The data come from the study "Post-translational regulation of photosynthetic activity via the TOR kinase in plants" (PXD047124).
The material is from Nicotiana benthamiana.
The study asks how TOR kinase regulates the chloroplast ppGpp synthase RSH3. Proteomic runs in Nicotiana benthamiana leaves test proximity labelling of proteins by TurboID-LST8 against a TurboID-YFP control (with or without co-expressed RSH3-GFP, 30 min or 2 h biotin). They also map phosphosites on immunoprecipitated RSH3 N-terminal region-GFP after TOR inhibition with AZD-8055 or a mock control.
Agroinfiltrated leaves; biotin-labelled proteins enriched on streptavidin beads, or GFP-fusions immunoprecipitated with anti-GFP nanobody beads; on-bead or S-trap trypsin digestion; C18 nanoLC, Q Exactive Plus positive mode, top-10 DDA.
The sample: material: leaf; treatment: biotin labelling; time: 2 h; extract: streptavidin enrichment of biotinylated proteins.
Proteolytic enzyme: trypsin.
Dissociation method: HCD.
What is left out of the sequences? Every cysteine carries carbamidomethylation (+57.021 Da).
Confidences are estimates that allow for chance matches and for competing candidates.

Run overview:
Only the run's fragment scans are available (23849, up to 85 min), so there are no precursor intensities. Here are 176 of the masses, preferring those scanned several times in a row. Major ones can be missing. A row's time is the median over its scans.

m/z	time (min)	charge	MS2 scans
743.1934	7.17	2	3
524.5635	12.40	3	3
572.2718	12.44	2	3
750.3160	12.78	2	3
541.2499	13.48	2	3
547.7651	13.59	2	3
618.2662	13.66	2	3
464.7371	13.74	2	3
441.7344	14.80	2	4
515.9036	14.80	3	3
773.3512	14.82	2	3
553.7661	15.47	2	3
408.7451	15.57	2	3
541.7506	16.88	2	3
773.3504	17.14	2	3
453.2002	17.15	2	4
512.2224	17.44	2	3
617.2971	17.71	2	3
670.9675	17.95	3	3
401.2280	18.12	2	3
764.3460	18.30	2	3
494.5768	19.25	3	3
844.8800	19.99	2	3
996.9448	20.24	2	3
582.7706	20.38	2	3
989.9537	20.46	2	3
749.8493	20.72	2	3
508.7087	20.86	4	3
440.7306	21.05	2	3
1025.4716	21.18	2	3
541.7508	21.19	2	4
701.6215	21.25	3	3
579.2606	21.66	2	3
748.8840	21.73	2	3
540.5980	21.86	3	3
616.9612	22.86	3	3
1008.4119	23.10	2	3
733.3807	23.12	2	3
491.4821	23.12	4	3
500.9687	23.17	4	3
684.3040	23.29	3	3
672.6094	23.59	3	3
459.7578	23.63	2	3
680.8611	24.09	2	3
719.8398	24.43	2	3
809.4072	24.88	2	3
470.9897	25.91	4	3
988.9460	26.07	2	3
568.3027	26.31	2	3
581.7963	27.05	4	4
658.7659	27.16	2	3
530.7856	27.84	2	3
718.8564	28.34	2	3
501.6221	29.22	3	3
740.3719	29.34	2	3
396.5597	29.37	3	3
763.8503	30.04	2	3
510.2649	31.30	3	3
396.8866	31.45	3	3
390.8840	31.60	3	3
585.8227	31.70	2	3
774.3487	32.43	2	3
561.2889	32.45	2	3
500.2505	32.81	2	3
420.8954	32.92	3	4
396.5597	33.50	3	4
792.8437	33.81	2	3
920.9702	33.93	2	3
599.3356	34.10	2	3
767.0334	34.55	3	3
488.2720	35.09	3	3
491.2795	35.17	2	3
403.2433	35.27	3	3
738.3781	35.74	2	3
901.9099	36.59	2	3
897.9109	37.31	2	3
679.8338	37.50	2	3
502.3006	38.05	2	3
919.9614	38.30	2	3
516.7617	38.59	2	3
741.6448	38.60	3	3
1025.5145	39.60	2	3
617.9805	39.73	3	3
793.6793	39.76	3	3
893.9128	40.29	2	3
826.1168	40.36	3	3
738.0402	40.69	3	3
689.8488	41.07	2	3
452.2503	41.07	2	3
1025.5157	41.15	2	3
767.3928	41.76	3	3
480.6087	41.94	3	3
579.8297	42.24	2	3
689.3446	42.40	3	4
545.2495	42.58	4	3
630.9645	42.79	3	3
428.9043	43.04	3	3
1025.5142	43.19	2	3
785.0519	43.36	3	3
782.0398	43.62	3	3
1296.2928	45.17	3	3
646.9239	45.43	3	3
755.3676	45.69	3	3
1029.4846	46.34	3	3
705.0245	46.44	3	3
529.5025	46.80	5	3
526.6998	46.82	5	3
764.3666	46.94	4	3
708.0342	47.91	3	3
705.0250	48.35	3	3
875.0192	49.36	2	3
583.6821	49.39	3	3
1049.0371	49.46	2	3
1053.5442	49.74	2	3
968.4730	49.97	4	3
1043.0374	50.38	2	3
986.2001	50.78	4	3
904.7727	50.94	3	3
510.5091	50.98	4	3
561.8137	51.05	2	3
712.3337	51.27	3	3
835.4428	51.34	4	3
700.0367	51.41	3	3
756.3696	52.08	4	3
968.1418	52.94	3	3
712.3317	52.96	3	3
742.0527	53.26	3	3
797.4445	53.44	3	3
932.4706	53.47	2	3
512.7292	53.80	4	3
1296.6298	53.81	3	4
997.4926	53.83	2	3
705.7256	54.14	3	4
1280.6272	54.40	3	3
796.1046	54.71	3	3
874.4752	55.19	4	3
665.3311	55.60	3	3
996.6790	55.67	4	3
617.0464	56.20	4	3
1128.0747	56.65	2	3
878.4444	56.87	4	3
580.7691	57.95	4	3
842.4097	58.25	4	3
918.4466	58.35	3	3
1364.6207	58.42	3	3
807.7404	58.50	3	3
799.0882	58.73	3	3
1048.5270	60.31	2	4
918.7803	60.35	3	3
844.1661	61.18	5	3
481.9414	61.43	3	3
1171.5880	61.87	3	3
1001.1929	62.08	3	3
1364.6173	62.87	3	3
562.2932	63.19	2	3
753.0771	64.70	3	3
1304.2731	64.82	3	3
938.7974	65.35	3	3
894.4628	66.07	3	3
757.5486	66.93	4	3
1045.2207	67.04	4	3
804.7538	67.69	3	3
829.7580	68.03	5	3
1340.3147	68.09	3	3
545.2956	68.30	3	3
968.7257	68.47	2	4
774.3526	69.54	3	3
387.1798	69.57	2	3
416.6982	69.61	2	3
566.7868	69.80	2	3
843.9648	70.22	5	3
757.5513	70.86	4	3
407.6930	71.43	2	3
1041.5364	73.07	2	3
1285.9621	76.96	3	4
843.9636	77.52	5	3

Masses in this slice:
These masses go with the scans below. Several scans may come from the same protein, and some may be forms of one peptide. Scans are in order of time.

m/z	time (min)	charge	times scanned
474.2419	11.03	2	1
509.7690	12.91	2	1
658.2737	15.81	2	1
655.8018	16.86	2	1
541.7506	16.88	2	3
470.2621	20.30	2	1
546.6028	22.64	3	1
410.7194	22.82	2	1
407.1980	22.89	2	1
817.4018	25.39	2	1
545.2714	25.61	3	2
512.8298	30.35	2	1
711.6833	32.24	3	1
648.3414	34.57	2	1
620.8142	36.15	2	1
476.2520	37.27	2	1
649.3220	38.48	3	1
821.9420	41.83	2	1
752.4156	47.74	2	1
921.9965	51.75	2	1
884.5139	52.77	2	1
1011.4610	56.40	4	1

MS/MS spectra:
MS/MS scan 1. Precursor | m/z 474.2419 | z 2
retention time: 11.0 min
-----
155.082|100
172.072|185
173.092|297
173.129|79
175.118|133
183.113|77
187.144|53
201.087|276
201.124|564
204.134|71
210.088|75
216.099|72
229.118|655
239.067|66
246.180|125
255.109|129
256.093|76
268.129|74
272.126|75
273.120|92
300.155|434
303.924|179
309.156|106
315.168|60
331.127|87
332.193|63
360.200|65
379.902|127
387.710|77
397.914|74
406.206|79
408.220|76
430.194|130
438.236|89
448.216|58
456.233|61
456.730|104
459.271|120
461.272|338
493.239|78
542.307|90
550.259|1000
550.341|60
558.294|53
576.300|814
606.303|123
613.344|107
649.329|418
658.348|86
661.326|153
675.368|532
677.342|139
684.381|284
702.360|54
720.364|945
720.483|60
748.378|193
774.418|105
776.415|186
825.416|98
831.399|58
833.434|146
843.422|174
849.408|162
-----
Peak annotations:
* 246.180 = y2 +VK
* 461.272 = y4 +SQ
* 576.300 = y5 +D
* 675.368 = y6 +V
* 776.415 = y7 +T
* 833.434 = y8 +G
* 172.072 = b2 +NG
* 273.120 = b3 +T
* 558.294 = y5-H2O
* 408.220 = y8-H2O²⁺
* 255.109 = b3-H2O
* 256.093 = b3-NH3
* 315.168 = int SQV
* 331.127 = int DSQ
* 430.194 = int VDSQ
Leading candidate: NGTVDSQVK [confident]
From: Large ribosomal subunit protein uL2cz/uL2cy (rpl2-A, Q3C1N6, Nicotiana sylvestris)

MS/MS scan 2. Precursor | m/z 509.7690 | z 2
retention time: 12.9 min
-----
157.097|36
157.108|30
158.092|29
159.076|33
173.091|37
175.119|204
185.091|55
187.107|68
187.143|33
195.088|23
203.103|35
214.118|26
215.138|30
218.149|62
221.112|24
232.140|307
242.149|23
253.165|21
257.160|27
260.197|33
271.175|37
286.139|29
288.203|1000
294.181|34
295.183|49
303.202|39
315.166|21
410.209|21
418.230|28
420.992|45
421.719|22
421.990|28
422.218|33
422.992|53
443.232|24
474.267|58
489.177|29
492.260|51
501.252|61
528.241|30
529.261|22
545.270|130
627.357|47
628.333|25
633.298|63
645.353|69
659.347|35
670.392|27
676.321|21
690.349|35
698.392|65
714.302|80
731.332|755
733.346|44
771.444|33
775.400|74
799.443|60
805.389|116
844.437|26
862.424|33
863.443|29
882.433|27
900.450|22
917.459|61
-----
Peak annotations:
* 175.119 = y1 +R
* 288.203 = y2 +I
* 474.267 = y4 +AD
* 676.321 = y6 +SD
* 775.400 = y7 +V
* 862.424 = y8 +S
* 545.270 = b5
* 731.332 = b7 +AD
* 157.108 = y1-H2O
* 158.092 = y1-NH3
* 271.175 = y2-NH3
* 528.241 = b5-NH3
* 714.302 = b7-NH3
* 501.252 = p-NH3²⁺
* 187.107 = int SV
Leading candidate: RSVSDADIR [confident]
From: Cell division cycle protein 48 homolog (LOC104234846, A0A1U7XJW5, Nicotiana sylvestris)

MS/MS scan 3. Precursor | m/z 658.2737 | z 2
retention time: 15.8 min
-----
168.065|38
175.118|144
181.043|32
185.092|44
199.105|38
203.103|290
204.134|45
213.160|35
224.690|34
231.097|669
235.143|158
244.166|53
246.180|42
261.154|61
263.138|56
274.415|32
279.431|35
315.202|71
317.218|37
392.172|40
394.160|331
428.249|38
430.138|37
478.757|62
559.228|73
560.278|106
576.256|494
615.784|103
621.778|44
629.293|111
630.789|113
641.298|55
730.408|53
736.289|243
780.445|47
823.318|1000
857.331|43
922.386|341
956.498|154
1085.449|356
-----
Peak annotations:
* 175.118 = y1 +R
* 392.172 = y3 +CG
* 576.256 = y5 +PS
* 736.289 = y6 +C
* 823.318 = y7 +S
* 922.386 = y8 +V
* 1085.449 = y9 +Y
* 231.097 = b2 +TE
* 394.160 = b3 +Y
* 559.228 = y5-NH3
* 203.103 = a2
* 185.092 = int PS
* 235.143 = int YV-CO
* 263.138 = int YV
Leading candidate: TEYVSCPSCGR [confident]
From: 4-hydroxy-3-methylbut-2-en-1-yl diphosphate synthase (ferredoxin), chloroplastic (LOC107796388, A0A1S4ADE2, Nicotiana tabacum)

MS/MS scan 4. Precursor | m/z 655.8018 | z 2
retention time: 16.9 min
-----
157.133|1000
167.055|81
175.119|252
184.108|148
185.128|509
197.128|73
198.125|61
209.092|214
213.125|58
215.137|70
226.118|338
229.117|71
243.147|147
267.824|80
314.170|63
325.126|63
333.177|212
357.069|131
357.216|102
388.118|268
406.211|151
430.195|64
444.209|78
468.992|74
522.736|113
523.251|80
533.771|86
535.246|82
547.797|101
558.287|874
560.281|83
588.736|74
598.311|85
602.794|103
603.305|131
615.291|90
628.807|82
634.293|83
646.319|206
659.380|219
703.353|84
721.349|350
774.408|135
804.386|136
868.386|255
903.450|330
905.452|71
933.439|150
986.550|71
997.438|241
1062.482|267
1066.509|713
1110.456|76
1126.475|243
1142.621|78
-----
Peak annotations:
* 333.177 = y3 +GEK
* 558.287 = y5 +PQ
* 721.349 = y6 +Y
* 868.386 = y7 +M(ox)
* 997.438 = y8 +E
* 1126.475 = y9 +E
* 185.128 = b2 +AL
* 314.170 = b3 +E
* 444.209 = y4-NH3
* 804.386 = y7-CH4SO
* 157.133 = a2
Leading candidate: ALEEM(ox)YPQGEK [confident]
From: LIMR family protein At5g01460 (LOC104243354, A0A1U7Y4E8, Nicotiana sylvestris)
Probable co-eluting peptide: NKYEDEINKR (2+, m/z 654.83): y1 175.119, b2 243.147, b3 406.211, y5 659.380, y6 774.408, y7 903.450, y8 1066.509

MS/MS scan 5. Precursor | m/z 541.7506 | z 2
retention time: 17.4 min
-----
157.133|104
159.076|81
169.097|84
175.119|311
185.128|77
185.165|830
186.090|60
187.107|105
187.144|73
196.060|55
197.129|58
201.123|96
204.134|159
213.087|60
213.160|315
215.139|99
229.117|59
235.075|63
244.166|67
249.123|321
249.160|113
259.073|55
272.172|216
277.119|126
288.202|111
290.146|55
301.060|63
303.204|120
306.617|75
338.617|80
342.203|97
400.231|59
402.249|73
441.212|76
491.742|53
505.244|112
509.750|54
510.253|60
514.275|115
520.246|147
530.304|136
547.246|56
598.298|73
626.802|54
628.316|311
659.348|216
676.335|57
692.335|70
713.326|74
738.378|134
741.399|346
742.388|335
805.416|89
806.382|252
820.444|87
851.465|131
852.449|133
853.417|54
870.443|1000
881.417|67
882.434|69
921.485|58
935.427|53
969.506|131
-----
Peak annotations:
* 175.119 = y1 +R
* 288.202 = y2 +L
* 402.249 = y3 +N
* 530.304 = y4 +Q
* 659.348 = y5 +E
* 806.382 = y6 +M(ox)
* 935.427 = y7 +E
* 277.119 = b2 +FE
* 742.388 = y6-CH4SO
* 249.123 = a2
* 509.750 = p-CH4SO²⁺
* 510.253 = p-CH4SO²⁺ iso1
Leading candidate: FEM(ox)EQNLR [confident]
From: Keratin, type I cytoskeletal 9 (KRT9, P35527, Homo sapiens) (or a close relative), a common contaminant
Probable co-eluting peptide: LVEINNQPR (2+, m/z 541.80): b2 213.160, y2 272.172, b3 342.203, y3 400.231, y4 514.275, y5 628.316, y6 741.399, y7 870.443, y8 969.506

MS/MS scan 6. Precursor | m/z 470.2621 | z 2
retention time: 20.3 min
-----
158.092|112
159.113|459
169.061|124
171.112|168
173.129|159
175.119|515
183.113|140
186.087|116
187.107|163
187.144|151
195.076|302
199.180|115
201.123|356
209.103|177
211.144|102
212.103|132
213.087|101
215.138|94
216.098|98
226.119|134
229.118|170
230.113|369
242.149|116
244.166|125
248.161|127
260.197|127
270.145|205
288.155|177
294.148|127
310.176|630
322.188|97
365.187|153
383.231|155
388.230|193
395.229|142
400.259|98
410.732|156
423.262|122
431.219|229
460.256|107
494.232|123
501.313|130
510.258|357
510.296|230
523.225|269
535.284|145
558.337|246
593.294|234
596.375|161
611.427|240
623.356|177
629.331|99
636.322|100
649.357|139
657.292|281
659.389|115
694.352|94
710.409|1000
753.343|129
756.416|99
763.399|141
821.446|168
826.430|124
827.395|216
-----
Peak annotations:
* 310.176 = y2 +YK
* 423.262 = y3 +I
* 510.296 = y4 +S
* 710.409 = y6 +SL
* 230.113 = b2 +TQ
* 821.446 = y7-NH3
* 410.732 = y7-H2O²⁺
* 212.103 = b2-H2O
* 213.087 = b2-NH3
* 270.145 = int SLS-H2O
* 288.155 = int SLS
Leading candidate: TQSLSIYK [probable]
From: PI-PLC X-box domain-containing protein DDB_G0293730-like (LOC104245107, A0A1U7Y790, Nicotiana sylvestris)

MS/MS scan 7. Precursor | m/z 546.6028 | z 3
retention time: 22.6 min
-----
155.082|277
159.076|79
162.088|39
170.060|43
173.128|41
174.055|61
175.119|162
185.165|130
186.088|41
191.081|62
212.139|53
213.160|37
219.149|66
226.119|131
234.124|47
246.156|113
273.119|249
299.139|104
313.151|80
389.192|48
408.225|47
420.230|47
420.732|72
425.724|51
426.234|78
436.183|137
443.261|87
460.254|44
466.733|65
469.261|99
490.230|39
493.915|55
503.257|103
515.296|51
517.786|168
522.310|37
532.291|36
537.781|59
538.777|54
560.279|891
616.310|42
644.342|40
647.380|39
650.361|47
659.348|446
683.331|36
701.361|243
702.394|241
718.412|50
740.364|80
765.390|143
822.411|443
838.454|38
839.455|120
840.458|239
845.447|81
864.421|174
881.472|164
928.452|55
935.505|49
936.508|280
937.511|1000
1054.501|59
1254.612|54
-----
Peak annotations:
* 515.296 = y4
* 644.342 = y5 +E
* 701.361 = y6 +G
* 864.421 = y7 +Y
* 1054.501 = y8 +W(kyn)
* 1254.612 = y10 +SI
* 740.364 = y12²⁺ +PQ
* 493.915 = y12³⁺
* 159.076 = b2 +SA
* 683.331 = y11-NH3²⁺
Leading candidate: SAPQSIW(kyn)YGEDRPK [possible]
From: Chlorophyll a-b binding protein 36, chloroplastic (CAB36, P27494, Nicotiana tabacum), if the peptide is right

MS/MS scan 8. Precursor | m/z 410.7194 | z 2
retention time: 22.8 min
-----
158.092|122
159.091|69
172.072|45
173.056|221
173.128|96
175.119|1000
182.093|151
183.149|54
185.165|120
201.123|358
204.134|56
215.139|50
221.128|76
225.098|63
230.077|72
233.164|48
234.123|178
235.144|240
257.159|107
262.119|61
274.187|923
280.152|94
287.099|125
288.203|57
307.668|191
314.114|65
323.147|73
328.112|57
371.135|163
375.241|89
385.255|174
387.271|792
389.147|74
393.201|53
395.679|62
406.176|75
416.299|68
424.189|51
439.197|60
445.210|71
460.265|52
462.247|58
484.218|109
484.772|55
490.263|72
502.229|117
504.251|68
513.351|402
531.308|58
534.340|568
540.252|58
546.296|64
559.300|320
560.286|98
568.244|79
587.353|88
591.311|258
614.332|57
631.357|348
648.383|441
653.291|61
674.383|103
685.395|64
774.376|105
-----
Peak annotations:
* 175.119 = y1 +R
* 274.187 = y2 +V
* 387.271 = y3 +L
* 534.340 = y4 +F
* 648.383 = y5 +N
* 173.056 = b2 +GD
* 287.099 = b3 +N
* 158.092 = y1-NH3
* 257.159 = y2-NH3
* 631.357 = y5-NH3
* 230.077 = int DN
* 234.123 = int NF-CO
* 262.119 = int NF
Leading candidate: GDNFLVR [confident]
From: Cell division cycle protein 48 homolog (LOC104234846, A0A1U7XJW5, Nicotiana sylvestris)

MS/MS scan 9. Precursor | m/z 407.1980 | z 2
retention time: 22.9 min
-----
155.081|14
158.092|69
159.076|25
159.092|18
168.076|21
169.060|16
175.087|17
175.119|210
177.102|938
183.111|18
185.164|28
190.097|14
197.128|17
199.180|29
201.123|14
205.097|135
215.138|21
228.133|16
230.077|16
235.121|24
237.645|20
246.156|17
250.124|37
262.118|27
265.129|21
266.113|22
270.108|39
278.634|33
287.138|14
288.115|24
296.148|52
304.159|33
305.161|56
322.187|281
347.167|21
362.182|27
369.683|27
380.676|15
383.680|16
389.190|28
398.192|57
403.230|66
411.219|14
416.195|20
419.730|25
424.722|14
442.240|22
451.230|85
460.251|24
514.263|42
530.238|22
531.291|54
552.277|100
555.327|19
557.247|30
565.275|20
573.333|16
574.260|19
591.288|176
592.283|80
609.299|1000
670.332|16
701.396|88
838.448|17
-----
Peak annotations:
* 175.119 = y1 +R
* 322.187 = y2 +F
* 451.230 = y3 +E
* 552.277 = y4 +T
* 609.299 = y5 +G
* 205.097 = b2 +GF
* 262.118 = b3 +G
* 158.092 = y1-NH3
* 305.161 = y2-NH3
* 591.288 = y5-H2O
* 296.148 = y5-H2O²⁺
* 369.683 = y6-H2O²⁺
* 177.102 = a2
* 398.192 = p-H2O²⁺
* 159.076 = int GT
Leading candidate: GFGTEFR [confident]
From: Cell division cycle protein 48 homolog (LOC104234846, A0A1U7XJW5, Nicotiana sylvestris)

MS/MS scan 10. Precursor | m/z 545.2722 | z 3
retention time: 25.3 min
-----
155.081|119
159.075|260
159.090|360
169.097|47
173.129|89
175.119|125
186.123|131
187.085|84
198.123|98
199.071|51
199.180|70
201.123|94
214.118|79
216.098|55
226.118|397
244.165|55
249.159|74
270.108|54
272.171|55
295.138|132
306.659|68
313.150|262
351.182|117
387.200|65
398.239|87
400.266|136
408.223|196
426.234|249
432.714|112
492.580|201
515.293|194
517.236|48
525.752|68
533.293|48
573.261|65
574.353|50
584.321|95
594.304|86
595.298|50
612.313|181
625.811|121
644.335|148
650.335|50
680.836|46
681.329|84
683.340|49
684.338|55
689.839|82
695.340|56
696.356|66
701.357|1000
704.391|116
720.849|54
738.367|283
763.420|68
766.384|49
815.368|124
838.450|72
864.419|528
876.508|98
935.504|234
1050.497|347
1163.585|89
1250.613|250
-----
Peak annotations:
* 244.165 = y2 +PK
* 400.266 = y3 +R
* 515.293 = y4 +D
* 644.335 = y5 +E
* 701.357 = y6 +G
* 351.182 = y6²⁺
* 864.419 = y7 +Y
* 432.714 = y7²⁺
* 1050.497 = y8 +W
* 525.752 = y8²⁺
* 1163.585 = y9 +I
* 1250.613 = y10 +S
* 625.811 = y10²⁺
* 689.839 = y11²⁺ +Q
* 738.367 = y12²⁺ +P
* 492.580 = y12³⁺
* 159.075 = b2 +SA
* 683.340 = y6-H2O
* 517.236 = y8-NH3²⁺
* 680.836 = y11-H2O²⁺
* 681.329 = y11-NH3²⁺
* 169.097 = int AP
* 173.129 = int SI-CO
* 198.123 = int PQ-CO
* 201.123 = int SI
* 216.098 = int QS
* 226.118 = int PQ
* 295.138 = int PQS-H2O
* 313.150 = int PQS
* 387.200 = int SIW
* 426.234 = int PQSI
* 612.313 = int PQSIW
* 159.090 = immonium W
Leading candidate: SAPQSIWYGEDRPK [confident]
From: Chlorophyll a-b binding protein 36, chloroplastic (CAB36, P27494, Nicotiana tabacum)

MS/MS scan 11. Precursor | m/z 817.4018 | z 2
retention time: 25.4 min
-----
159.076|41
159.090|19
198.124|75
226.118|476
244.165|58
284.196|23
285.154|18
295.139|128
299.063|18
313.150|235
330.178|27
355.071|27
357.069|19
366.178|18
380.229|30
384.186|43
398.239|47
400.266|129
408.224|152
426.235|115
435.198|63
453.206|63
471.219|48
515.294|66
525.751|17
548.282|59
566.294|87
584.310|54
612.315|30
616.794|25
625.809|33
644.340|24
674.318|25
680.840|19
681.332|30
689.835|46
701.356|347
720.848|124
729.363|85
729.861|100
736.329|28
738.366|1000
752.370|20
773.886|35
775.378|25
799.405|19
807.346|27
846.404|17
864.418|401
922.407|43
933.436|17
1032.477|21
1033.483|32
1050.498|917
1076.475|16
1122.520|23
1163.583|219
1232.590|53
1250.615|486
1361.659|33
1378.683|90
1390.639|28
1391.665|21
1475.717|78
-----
The same neutral mass as scan 10, at another charge and at about the same time. Shared peaks include that scan's y7, y8, y8²⁺, y9, y10, y10²⁺, y11²⁺ and y12²⁺.
Peak annotations:
* 244.165 = y2 +PK
* 400.266 = y3 +R
* 515.294 = y4 +D
* 644.340 = y5 +E
* 701.356 = y6 +G
* 864.418 = y7 +Y
* 1050.498 = y8 +W
* 525.751 = y8²⁺
* 1163.583 = y9 +I
* 1250.615 = y10 +S
* 625.809 = y10²⁺
* 1378.683 = y11 +Q
* 689.835 = y11²⁺
* 1475.717 = y12 +P
* 738.366 = y12²⁺
* 773.886 = y13²⁺ +A
* 159.076 = b2 +SA
* 384.186 = b4 +PQ
* 471.219 = b5 +S
* 584.310 = b6 +I
* 933.436 = b8 +WY
* 1390.639 = b12
* 846.404 = y7-H2O
* 1032.477 = y8-H2O
* 1033.483 = y8-NH3
* 1232.590 = y10-H2O
* 1361.659 = y11-NH3
* 680.840 = y11-H2O²⁺
* 681.332 = y11-NH3²⁺
* 729.363 = y12-H2O²⁺
* 729.861 = y12-NH3²⁺
* 366.178 = b4-H2O
* 453.206 = b5-H2O
* 566.294 = b6-H2O
* 752.370 = b7-H2O
* 198.124 = int PQ-CO
* 226.118 = int PQ
* 295.139 = int PQS-H2O
* 313.150 = int PQS
* 426.235 = int PQSI
* 612.315 = int PQSIW
* 775.378 = int PQSIWY
* 159.090 = immonium W
Leading candidate: SAPQSIWYGEDRPK [confident]
From: Chlorophyll a-b binding protein 36, chloroplastic (CAB36, P27494, Nicotiana tabacum)

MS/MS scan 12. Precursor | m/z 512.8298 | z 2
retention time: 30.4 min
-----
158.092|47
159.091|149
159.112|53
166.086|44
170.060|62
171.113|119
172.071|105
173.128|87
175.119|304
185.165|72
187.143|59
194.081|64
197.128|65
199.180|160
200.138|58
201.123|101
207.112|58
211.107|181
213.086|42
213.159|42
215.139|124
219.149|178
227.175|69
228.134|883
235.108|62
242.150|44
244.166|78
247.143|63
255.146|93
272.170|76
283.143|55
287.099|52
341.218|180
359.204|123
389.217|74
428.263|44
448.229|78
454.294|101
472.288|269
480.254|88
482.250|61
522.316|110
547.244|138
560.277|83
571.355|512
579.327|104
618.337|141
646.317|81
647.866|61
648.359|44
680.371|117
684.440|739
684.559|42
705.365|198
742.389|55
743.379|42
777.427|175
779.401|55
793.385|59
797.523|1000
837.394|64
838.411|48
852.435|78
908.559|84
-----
Peak annotations:
* 175.119 = y1 +R
* 272.170 = y2 +P
* 359.204 = y3 +S
* 472.288 = y4 +I
* 571.355 = y5 +V
* 684.440 = y6 +I
* 797.523 = y7 +I
* 228.134 = b2 +VQ
* 341.218 = b3 +I
* 158.092 = y1-NH3
* 255.146 = y2-NH3
* 908.559 = y8-NH3
* 211.107 = b2-NH3
* 200.138 = a2
* 173.128 = int IS-CO
* 185.165 = int IV-CO
* 199.180 = int II-CO
* 201.123 = int IS
* 213.159 = int IV
* 227.175 = int II
* 242.150 = int QI
Leading candidate: VQIIVISPR [confident]
From: Early nodulin-like protein 2 isoform X1 (LOC104228765, A0A1U7WY53, Nicotiana sylvestris)

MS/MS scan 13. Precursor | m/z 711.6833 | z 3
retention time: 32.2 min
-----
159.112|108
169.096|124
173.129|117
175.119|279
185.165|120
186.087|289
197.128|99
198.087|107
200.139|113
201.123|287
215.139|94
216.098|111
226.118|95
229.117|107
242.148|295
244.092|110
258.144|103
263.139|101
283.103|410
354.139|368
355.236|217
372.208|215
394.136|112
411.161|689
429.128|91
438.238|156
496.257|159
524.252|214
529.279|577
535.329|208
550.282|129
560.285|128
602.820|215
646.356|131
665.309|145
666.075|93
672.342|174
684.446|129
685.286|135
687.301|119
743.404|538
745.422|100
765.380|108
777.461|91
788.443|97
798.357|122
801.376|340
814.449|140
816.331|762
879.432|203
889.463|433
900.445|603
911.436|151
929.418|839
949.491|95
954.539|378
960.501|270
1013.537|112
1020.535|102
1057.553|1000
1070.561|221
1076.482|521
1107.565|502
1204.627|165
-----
Peak annotations:
* 889.463 = y8
* 960.501 = y9 +A
* 1057.553 = y10 +P
* 529.279 = y10²⁺
* 1204.627 = y11 +F
* 602.820 = y11²⁺
* 687.301 = b6
* 816.331 = b7 +E
* 929.418 = b8 +I
* 1076.482 = b9 +F
* 169.096 = b2-NH3
* 226.118 = int PAG
* 244.092 = int AGD
Leading candidate: KGEEENEIFPAGDQSEILK [probable]
From: Probable methyltransferase PMT26 (LOC104228862, A0A1U7WZR6, Nicotiana sylvestris)

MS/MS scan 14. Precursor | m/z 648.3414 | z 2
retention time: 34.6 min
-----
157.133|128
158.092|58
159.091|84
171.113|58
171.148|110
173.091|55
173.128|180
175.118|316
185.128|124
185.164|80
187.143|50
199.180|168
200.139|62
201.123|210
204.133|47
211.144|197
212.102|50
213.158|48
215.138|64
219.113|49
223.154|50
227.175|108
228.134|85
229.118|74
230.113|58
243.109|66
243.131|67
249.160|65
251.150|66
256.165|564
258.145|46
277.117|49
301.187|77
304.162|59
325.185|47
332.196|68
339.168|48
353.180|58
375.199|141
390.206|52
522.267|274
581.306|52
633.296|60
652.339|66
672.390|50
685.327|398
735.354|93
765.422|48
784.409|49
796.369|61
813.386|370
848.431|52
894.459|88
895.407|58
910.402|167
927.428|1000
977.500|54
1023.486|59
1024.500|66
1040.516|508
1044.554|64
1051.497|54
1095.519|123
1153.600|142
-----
Peak annotations:
* 175.118 = y1 +R
* 304.162 = y2 +E
* 375.199 = y3 +A
* 522.267 = y4 +F
* 685.327 = y5 +Y
* 813.386 = y6 +Q
* 927.428 = y7 +N
* 1040.516 = y8 +L
* 1153.600 = y9 +L
* 256.165 = b3 +AAL
* 158.092 = y1-NH3
* 796.369 = y6-NH3
* 910.402 = y7-NH3
* 1023.486 = y8-NH3
* 157.133 = int AL-CO
* 185.128 = int AL
* 199.180 = int LL-CO
* 200.139 = int LN-CO
* 219.113 = int FA
* 227.175 = int LL
* 228.134 = int LN
* 243.109 = int NQ
Leading candidate: AALLNQYFAER [confident]
From: glutamate--tRNA ligase (LOC104240944, A0A1U7XT83, Nicotiana sylvestris)

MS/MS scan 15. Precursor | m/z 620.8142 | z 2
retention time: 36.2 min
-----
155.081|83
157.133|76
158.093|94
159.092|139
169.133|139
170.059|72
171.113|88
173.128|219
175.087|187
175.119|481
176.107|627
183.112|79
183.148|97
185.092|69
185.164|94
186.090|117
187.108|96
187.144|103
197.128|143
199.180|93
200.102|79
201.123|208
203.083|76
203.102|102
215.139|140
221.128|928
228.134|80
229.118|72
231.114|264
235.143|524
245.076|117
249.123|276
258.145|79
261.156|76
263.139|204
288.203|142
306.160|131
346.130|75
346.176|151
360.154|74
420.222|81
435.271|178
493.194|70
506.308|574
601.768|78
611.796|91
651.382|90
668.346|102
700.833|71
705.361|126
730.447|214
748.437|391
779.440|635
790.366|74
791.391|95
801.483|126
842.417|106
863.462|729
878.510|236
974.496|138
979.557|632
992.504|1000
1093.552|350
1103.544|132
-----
Peak annotations:
* 175.119 = y1 +R
* 288.203 = y2 +I
* 435.271 = y3 +F
* 506.308 = y4 +A
* 748.437 = y6 +EI
* 863.462 = y7 +D
* 992.504 = y8 +E
* 1093.552 = y9 +T
* 249.123 = b2 +FT
* 493.194 = b4 +ED
* 158.093 = y1-NH3
* 974.496 = y8-H2O
* 231.114 = b2-H2O
* 360.154 = b3-H2O
* 221.128 = a2
* 245.076 = int ED
Leading candidate: FTEDEIAFIR [confident]
From: Nicotinate phosphoribosyltransferase (LOC104212996, A0A1U7UXA6, Nicotiana sylvestris)

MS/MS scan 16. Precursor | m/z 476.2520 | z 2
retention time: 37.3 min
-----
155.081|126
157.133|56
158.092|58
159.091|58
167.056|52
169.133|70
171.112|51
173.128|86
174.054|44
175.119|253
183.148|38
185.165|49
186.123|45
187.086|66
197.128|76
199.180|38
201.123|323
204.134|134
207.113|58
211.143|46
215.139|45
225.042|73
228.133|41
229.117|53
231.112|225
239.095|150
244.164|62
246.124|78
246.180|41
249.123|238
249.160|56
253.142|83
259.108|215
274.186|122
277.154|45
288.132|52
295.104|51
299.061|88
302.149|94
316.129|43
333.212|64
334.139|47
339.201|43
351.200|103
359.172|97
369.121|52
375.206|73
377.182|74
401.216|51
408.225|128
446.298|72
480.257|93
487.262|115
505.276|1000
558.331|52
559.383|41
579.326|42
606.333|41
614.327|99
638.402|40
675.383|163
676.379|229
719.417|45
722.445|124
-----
Peak annotations:
* 204.134 = y2 +GK
* 351.200 = y3 +F
* 408.225 = y4 +G
* 505.276 = y5 +P
* 253.142 = y5²⁺
* 675.383 = y7 +GL
* 334.139 = b3 +EFG
* 186.123 = y2-H2O
* 259.108 = b2-H2O
* 316.129 = b3-H2O
* 249.123 = a2
* 302.149 = int PGF
* 359.172 = int PGFG
Leading candidate: EFGLPGFGK [confident]
From: Nicotinate phosphoribosyltransferase (LOC104212996, A0A1U7UXA6, Nicotiana sylvestris)

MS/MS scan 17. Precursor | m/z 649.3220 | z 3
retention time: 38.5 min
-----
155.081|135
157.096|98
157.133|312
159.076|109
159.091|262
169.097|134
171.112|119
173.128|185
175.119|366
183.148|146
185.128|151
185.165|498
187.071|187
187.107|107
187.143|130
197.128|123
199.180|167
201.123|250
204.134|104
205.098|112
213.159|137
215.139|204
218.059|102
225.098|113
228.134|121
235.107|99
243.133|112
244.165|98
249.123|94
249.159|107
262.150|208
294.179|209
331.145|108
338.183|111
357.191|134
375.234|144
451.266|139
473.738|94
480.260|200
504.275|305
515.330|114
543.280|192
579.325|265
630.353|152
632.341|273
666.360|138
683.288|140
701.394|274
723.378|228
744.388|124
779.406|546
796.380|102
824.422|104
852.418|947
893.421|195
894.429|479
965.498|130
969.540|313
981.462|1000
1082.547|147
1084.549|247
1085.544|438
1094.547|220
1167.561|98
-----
Peak annotations:
* 175.119 = y1 +R
* 262.150 = y2 +S
* 375.234 = y3 +I
* 504.275 = y4 +E
* 632.341 = y5 +Q
* 779.406 = y6 +F
* 894.429 = y7 +D
* 981.462 = y8 +S
* 1094.547 = y9 +I
* 225.098 = b2 +HS
* 338.183 = b3 +L
* 451.266 = b4 +L
* 579.325 = b6 +GA
* 666.360 = b7 +S
* 723.378 = b8 +G
* 852.418 = b9 +E
* 965.498 = b10 +I
* 1167.561 = b12 +SD
* 796.380 = y15-NH3²⁺
* 824.422 = a9
* 159.076 = int AS
* 171.112 = int LG
* 173.128 = int SL-CO
* 187.071 = int GE
* 201.123 = int SL
* 215.139 = int EI-CO
* 243.133 = int EI
Leading candidate: HSLLGASGEISDFQEISR [probable]
From: Proteasome subunit beta (LOC107830555, A0A1S4DJU1, Nicotiana tabacum)

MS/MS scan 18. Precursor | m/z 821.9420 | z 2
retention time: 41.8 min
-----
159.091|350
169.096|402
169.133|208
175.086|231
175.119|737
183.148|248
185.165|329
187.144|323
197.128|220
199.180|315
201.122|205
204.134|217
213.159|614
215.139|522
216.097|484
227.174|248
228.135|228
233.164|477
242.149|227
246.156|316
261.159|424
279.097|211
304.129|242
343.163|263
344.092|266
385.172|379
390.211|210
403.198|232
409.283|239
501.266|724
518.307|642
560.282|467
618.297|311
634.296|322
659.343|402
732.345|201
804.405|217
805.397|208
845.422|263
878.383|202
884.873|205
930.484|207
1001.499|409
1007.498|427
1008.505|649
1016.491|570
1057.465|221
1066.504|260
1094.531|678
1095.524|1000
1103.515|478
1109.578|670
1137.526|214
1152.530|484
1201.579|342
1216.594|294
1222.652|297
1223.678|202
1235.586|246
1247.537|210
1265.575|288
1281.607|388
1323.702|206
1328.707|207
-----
Peak annotations:
* 175.119 = y1 +R
* 518.307 = y4 +PFV
* 845.422 = y7 +PDD
* 1016.491 = y9 +NG
* 1103.515 = y10 +S
* 1216.594 = y11 +L
* 213.159 = b2 +VL
* 1222.652 = b12
* 409.283 = b4-H2O
* 185.165 = a2
Leading candidate: VLLTLSNGPDDPFVR [confident]
From: glutamate--tRNA ligase (LOC104240944, A0A1U7XT83, Nicotiana sylvestris)

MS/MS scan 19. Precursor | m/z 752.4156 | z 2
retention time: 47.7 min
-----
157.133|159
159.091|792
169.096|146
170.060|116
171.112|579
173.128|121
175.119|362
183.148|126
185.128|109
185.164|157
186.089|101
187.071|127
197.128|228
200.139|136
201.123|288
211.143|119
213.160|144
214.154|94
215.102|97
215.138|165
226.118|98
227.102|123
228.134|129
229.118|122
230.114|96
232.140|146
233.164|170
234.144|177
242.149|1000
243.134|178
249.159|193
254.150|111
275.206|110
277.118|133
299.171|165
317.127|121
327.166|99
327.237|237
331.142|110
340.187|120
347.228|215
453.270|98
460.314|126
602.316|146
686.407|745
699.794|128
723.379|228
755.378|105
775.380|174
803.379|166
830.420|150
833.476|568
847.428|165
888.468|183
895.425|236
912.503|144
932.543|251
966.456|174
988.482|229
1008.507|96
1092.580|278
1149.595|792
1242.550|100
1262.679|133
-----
Peak annotations:
* 234.144 = y2 +SK
* 347.228 = y3 +L
* 460.314 = y4 +I
* 686.407 = y6 +PE
* 833.476 = y7 +F
* 932.543 = y8 +V
* 1092.580 = y9 +C
* 1149.595 = y10 +G
* 1262.679 = y11 +L
* 171.112 = b2 +LG
* 242.149 = b3 +A
* 214.154 = a3
* 299.171 = int GALG
* 317.127 = int GCV
* 331.142 = int LGC
* 340.187 = int PEI
* 453.270 = int PEIL
Leading candidate: LGALGCVFPEILSK [confident]
From: Chlorophyll a-b binding protein 36, chloroplastic (CAB36, P27494, Nicotiana tabacum)

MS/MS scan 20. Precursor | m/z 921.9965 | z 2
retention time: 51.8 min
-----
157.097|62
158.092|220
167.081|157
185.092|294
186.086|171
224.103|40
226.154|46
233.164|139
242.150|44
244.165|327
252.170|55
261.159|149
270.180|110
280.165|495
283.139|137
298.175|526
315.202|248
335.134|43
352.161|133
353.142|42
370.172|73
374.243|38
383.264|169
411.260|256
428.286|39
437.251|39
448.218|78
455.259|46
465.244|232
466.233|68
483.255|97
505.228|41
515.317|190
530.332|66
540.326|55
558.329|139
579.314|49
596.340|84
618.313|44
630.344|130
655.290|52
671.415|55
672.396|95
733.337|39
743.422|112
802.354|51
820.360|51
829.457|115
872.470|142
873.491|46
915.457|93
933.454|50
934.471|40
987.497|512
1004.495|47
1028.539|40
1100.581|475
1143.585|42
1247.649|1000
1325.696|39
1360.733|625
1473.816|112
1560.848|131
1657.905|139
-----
Peak annotations:
* 244.165 = y2 +PK
* 315.202 = y3 +A
* 428.286 = y4 +I
* 515.317 = y5 +S
* 630.344 = y6 +D
* 872.470 = y8 +EL
* 987.497 = y9 +D
* 1247.649 = y11 +FI
* 1360.733 = y12 +I
* 1473.816 = y13 +I
* 1560.848 = y14 +S
* 1657.905 = y15 +P
* 829.457 = y15²⁺
* 186.086 = b2 +NA
* 283.139 = b3 +P
* 370.172 = b4 +S
* 483.255 = b5 +I
* 596.340 = b6 +I
* 226.154 = y2-H2O
* 298.175 = y3-NH3
* 411.260 = y4-NH3
* 352.161 = b4-H2O
* 353.142 = b4-NH3
* 465.244 = b5-H2O
* 466.233 = b5-NH3
* 579.314 = b6-NH3
* 158.092 = a2
* 455.259 = a5
* 157.097 = int PS-CO
* 167.081 = int PS-H2O
* 185.092 = int PS
* 233.164 = int IF-CO
* 261.159 = int IF
* 374.243 = int IIF
* 505.228 = int FIDE
* 558.329 = int PSIIF
* 671.415 = int PSIIFI
Leading candidate: NAPSIIFIDELDSIAPK [possible]; or NAPSIIFIDEIDSIAPK [possible]
I/L variants: identical fragment masses.
From: Cell division cycle protein 48 homolog (LOC104234846, A0A1U7XJW5, Nicotiana sylvestris)

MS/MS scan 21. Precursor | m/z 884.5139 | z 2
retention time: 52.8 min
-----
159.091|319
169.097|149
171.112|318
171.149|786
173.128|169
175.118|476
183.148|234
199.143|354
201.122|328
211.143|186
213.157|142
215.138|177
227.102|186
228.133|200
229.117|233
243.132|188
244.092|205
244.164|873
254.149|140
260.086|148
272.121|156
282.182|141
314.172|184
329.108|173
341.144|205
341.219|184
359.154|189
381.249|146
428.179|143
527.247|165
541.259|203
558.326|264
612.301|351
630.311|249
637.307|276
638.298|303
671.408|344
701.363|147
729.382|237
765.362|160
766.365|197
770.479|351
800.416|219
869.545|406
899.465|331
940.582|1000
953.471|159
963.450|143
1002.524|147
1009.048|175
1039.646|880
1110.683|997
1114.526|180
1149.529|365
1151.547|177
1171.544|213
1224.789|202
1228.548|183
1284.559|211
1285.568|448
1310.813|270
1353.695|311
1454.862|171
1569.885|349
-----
Peak annotations:
* 244.164 = y2 +PK
* 558.326 = y5 +NSI
* 671.408 = y6 +L
* 770.479 = y7 +V
* 869.545 = y8 +V
* 940.582 = y9 +A
* 1039.646 = y10 +V
* 1110.683 = y11 +A
* 1310.813 = y13 +SL
* 1454.862 = y15 +GS
* 1569.885 = y16 +D
* 199.143 = b2 +VV
* 314.172 = b3 +D
* 729.382 = b8
* 899.465 = b10 +VA
* 527.247 = b6-H2O
* 171.149 = a2
* 171.112 = int AV
* 173.128 = int SL-CO
* 183.148 = int IP-CO
* 201.122 = int SL
* 211.143 = int IP
* 213.157 = int VL
* 228.133 = int LN
* 260.086 = int DGS
* 272.121 = int VDG
* 341.219 = int AVAV
* 359.154 = int VDGS
Leading candidate: VVDGSSLAVAVVLNSIPK [possible]; or VVDGSSLAVAVVINSIPK [possible]
I/L variants: identical fragment masses.
From: Protein ECERIFERUM 1-like (LOC104228614, A0A1U7WYT8, Nicotiana sylvestris)

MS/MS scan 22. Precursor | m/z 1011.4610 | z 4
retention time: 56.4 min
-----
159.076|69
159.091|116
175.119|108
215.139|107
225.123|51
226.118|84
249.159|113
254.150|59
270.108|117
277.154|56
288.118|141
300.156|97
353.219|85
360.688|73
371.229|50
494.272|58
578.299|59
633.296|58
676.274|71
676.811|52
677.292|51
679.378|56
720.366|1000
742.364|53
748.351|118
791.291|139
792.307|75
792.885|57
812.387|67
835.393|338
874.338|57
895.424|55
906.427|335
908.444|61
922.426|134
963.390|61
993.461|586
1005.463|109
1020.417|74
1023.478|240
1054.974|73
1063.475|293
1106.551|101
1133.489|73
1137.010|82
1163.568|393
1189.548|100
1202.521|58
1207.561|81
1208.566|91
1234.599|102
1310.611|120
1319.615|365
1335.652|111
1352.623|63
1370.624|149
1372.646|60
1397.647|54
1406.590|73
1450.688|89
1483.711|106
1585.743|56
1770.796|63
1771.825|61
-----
Peak annotations:
* 175.119 = y1 +R
* 494.272 = y4 +TFA
* 720.366 = y6 +PE
* 360.688 = y6²⁺
* 835.393 = y7 +D
* 906.427 = y8 +A
* 993.461 = y9 +S
* 1106.551 = y10 +L
* 1163.568 = y11 +G
* 1234.599 = y12 +A
* 1335.652 = y13 +T
* 1450.688 = y14 +D
* 1063.475 = y20²⁺
* 1137.010 = y21²⁺ +F
* 277.154 = b2 +YL
* 578.299 = b5 +GPF
* 922.426 = b8 +SEQ
* 1023.478 = b9 +T
* 1207.561 = b11 +PS
* 1370.624 = b12 +Y
* 1483.711 = b13 +L
* 1005.463 = b9-H2O
* 1189.548 = b11-H2O
* 1352.623 = b12-H2O
* 249.159 = a2
* 159.076 = int TG
* 215.139 = int LT
* 270.108 = int PGD
* 288.118 = int TGE
* 676.274 = int PGDYGW
* 159.091 = immonium W
* 1208.566 = b11 iso1
Leading candidate: YLGPFSEQTPSYLTGEFPGDYGWDTAGLSADPETFAR [confident]
From: Chlorophyll a-b binding protein 36, chloroplastic (CAB36, P27494, Nicotiana tabacum)

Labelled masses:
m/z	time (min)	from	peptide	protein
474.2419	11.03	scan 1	NGTVDSQVK	rpl2-A
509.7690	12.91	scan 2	RSVSDADIR	Cell division cycle protein 48 homolog (A0A1U7XJW5)
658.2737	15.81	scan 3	TEYVSCPSCGR	4-hydroxy-3-methylbut-2-en-1-yl diphosphate synthase (ferredoxin), chloroplastic (A0A1S4ADE2)
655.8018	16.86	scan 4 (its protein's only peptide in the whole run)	ALEEM(ox)YPQGEK	LIMR family protein At5g01460 (A0A1U7Y4E8) (rests on one peptide)
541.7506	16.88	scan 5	FEM(ox)EQNLR	KRT9 of Homo sapiens (or a close relative), a contaminant
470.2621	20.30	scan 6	TQSLSIYK	PI-PLC X-box domain-containing protein DDB_G0293730-like (A0A1U7Y790)
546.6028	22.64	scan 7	SAPQSIW(kyn)YGEDRPK (only a guess)	CAB36, if the peptide is right
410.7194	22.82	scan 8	GDNFLVR	Cell division cycle protein 48 homolog (A0A1U7XJW5)
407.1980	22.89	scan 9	GFGTEFR	Cell division cycle protein 48 homolog (A0A1U7XJW5)
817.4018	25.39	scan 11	SAPQSIWYGEDRPK	CAB36
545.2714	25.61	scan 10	SAPQSIWYGEDRPK	CAB36
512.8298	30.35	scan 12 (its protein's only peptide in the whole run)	VQIIVISPR	Early nodulin-like protein 2 isoform X1 (A0A1U7WY53) (rests on one peptide)
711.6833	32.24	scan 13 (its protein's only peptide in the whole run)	KGEEENEIFPAGDQSEILK	Probable methyltransferase PMT26 (A0A1U7WZR6) (rests on one peptide)
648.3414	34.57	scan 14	AALLNQYFAER	glutamate--tRNA ligase (A0A1U7XT83)
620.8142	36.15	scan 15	FTEDEIAFIR	Nicotinate phosphoribosyltransferase (A0A1U7UXA6)
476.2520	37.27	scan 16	EFGLPGFGK	Nicotinate phosphoribosyltransferase (A0A1U7UXA6)
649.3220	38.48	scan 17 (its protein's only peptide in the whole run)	HSLLGASGEISDFQEISR	Proteasome subunit beta (A0A1S4DJU1) (rests on one peptide)
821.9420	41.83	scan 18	VLLTLSNGPDDPFVR	glutamate--tRNA ligase (A0A1U7XT83)
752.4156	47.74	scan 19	LGALGCVFPEILSK	CAB36
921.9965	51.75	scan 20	NAPSIIFIDELDSIAPK (I or L uncertain)	Cell division cycle protein 48 homolog (A0A1U7XJW5)
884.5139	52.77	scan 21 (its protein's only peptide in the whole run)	VVDGSSLAVAVVLNSIPK (I or L uncertain)	Protein ECERIFERUM 1-like (A0A1U7WYT8) (rests on one peptide)
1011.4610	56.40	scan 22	YLGPFSEQTPSYLTGEFPGDYGWDTAGLSADPETFAR	CAB36

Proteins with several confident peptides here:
- Scans 2, 8, 9 and 20: 4 peptides of Cell division cycle protein 48 homolog (LOC104234846, A0A1U7XJW5, Nicotiana sylvestris). These scans cover residues 154-160, 300-316, 749-757 and 771-777 of its 805 residues.
- Scans 10, 11, 19 and 22: 3 peptides of Chlorophyll a-b binding protein 36, chloroplastic (CAB36, P27494, Nicotiana tabacum). These scans cover residues 43-93 and 107-120 of its 265 residues. Scan 7 may belong here too.
- Scans 14 and 18: 2 peptides of glutamate--tRNA ligase (LOC104240944, A0A1U7XT83, Nicotiana sylvestris). These scans cover residues 243-253 and 542-556 of its 741 residues.
- Scans 15 and 16: 2 peptides of Nicotinate phosphoribosyltransferase (LOC104212996, A0A1U7UXA6, Nicotiana sylvestris). These scans cover residues 84-93 and 365-373 of its 570 residues.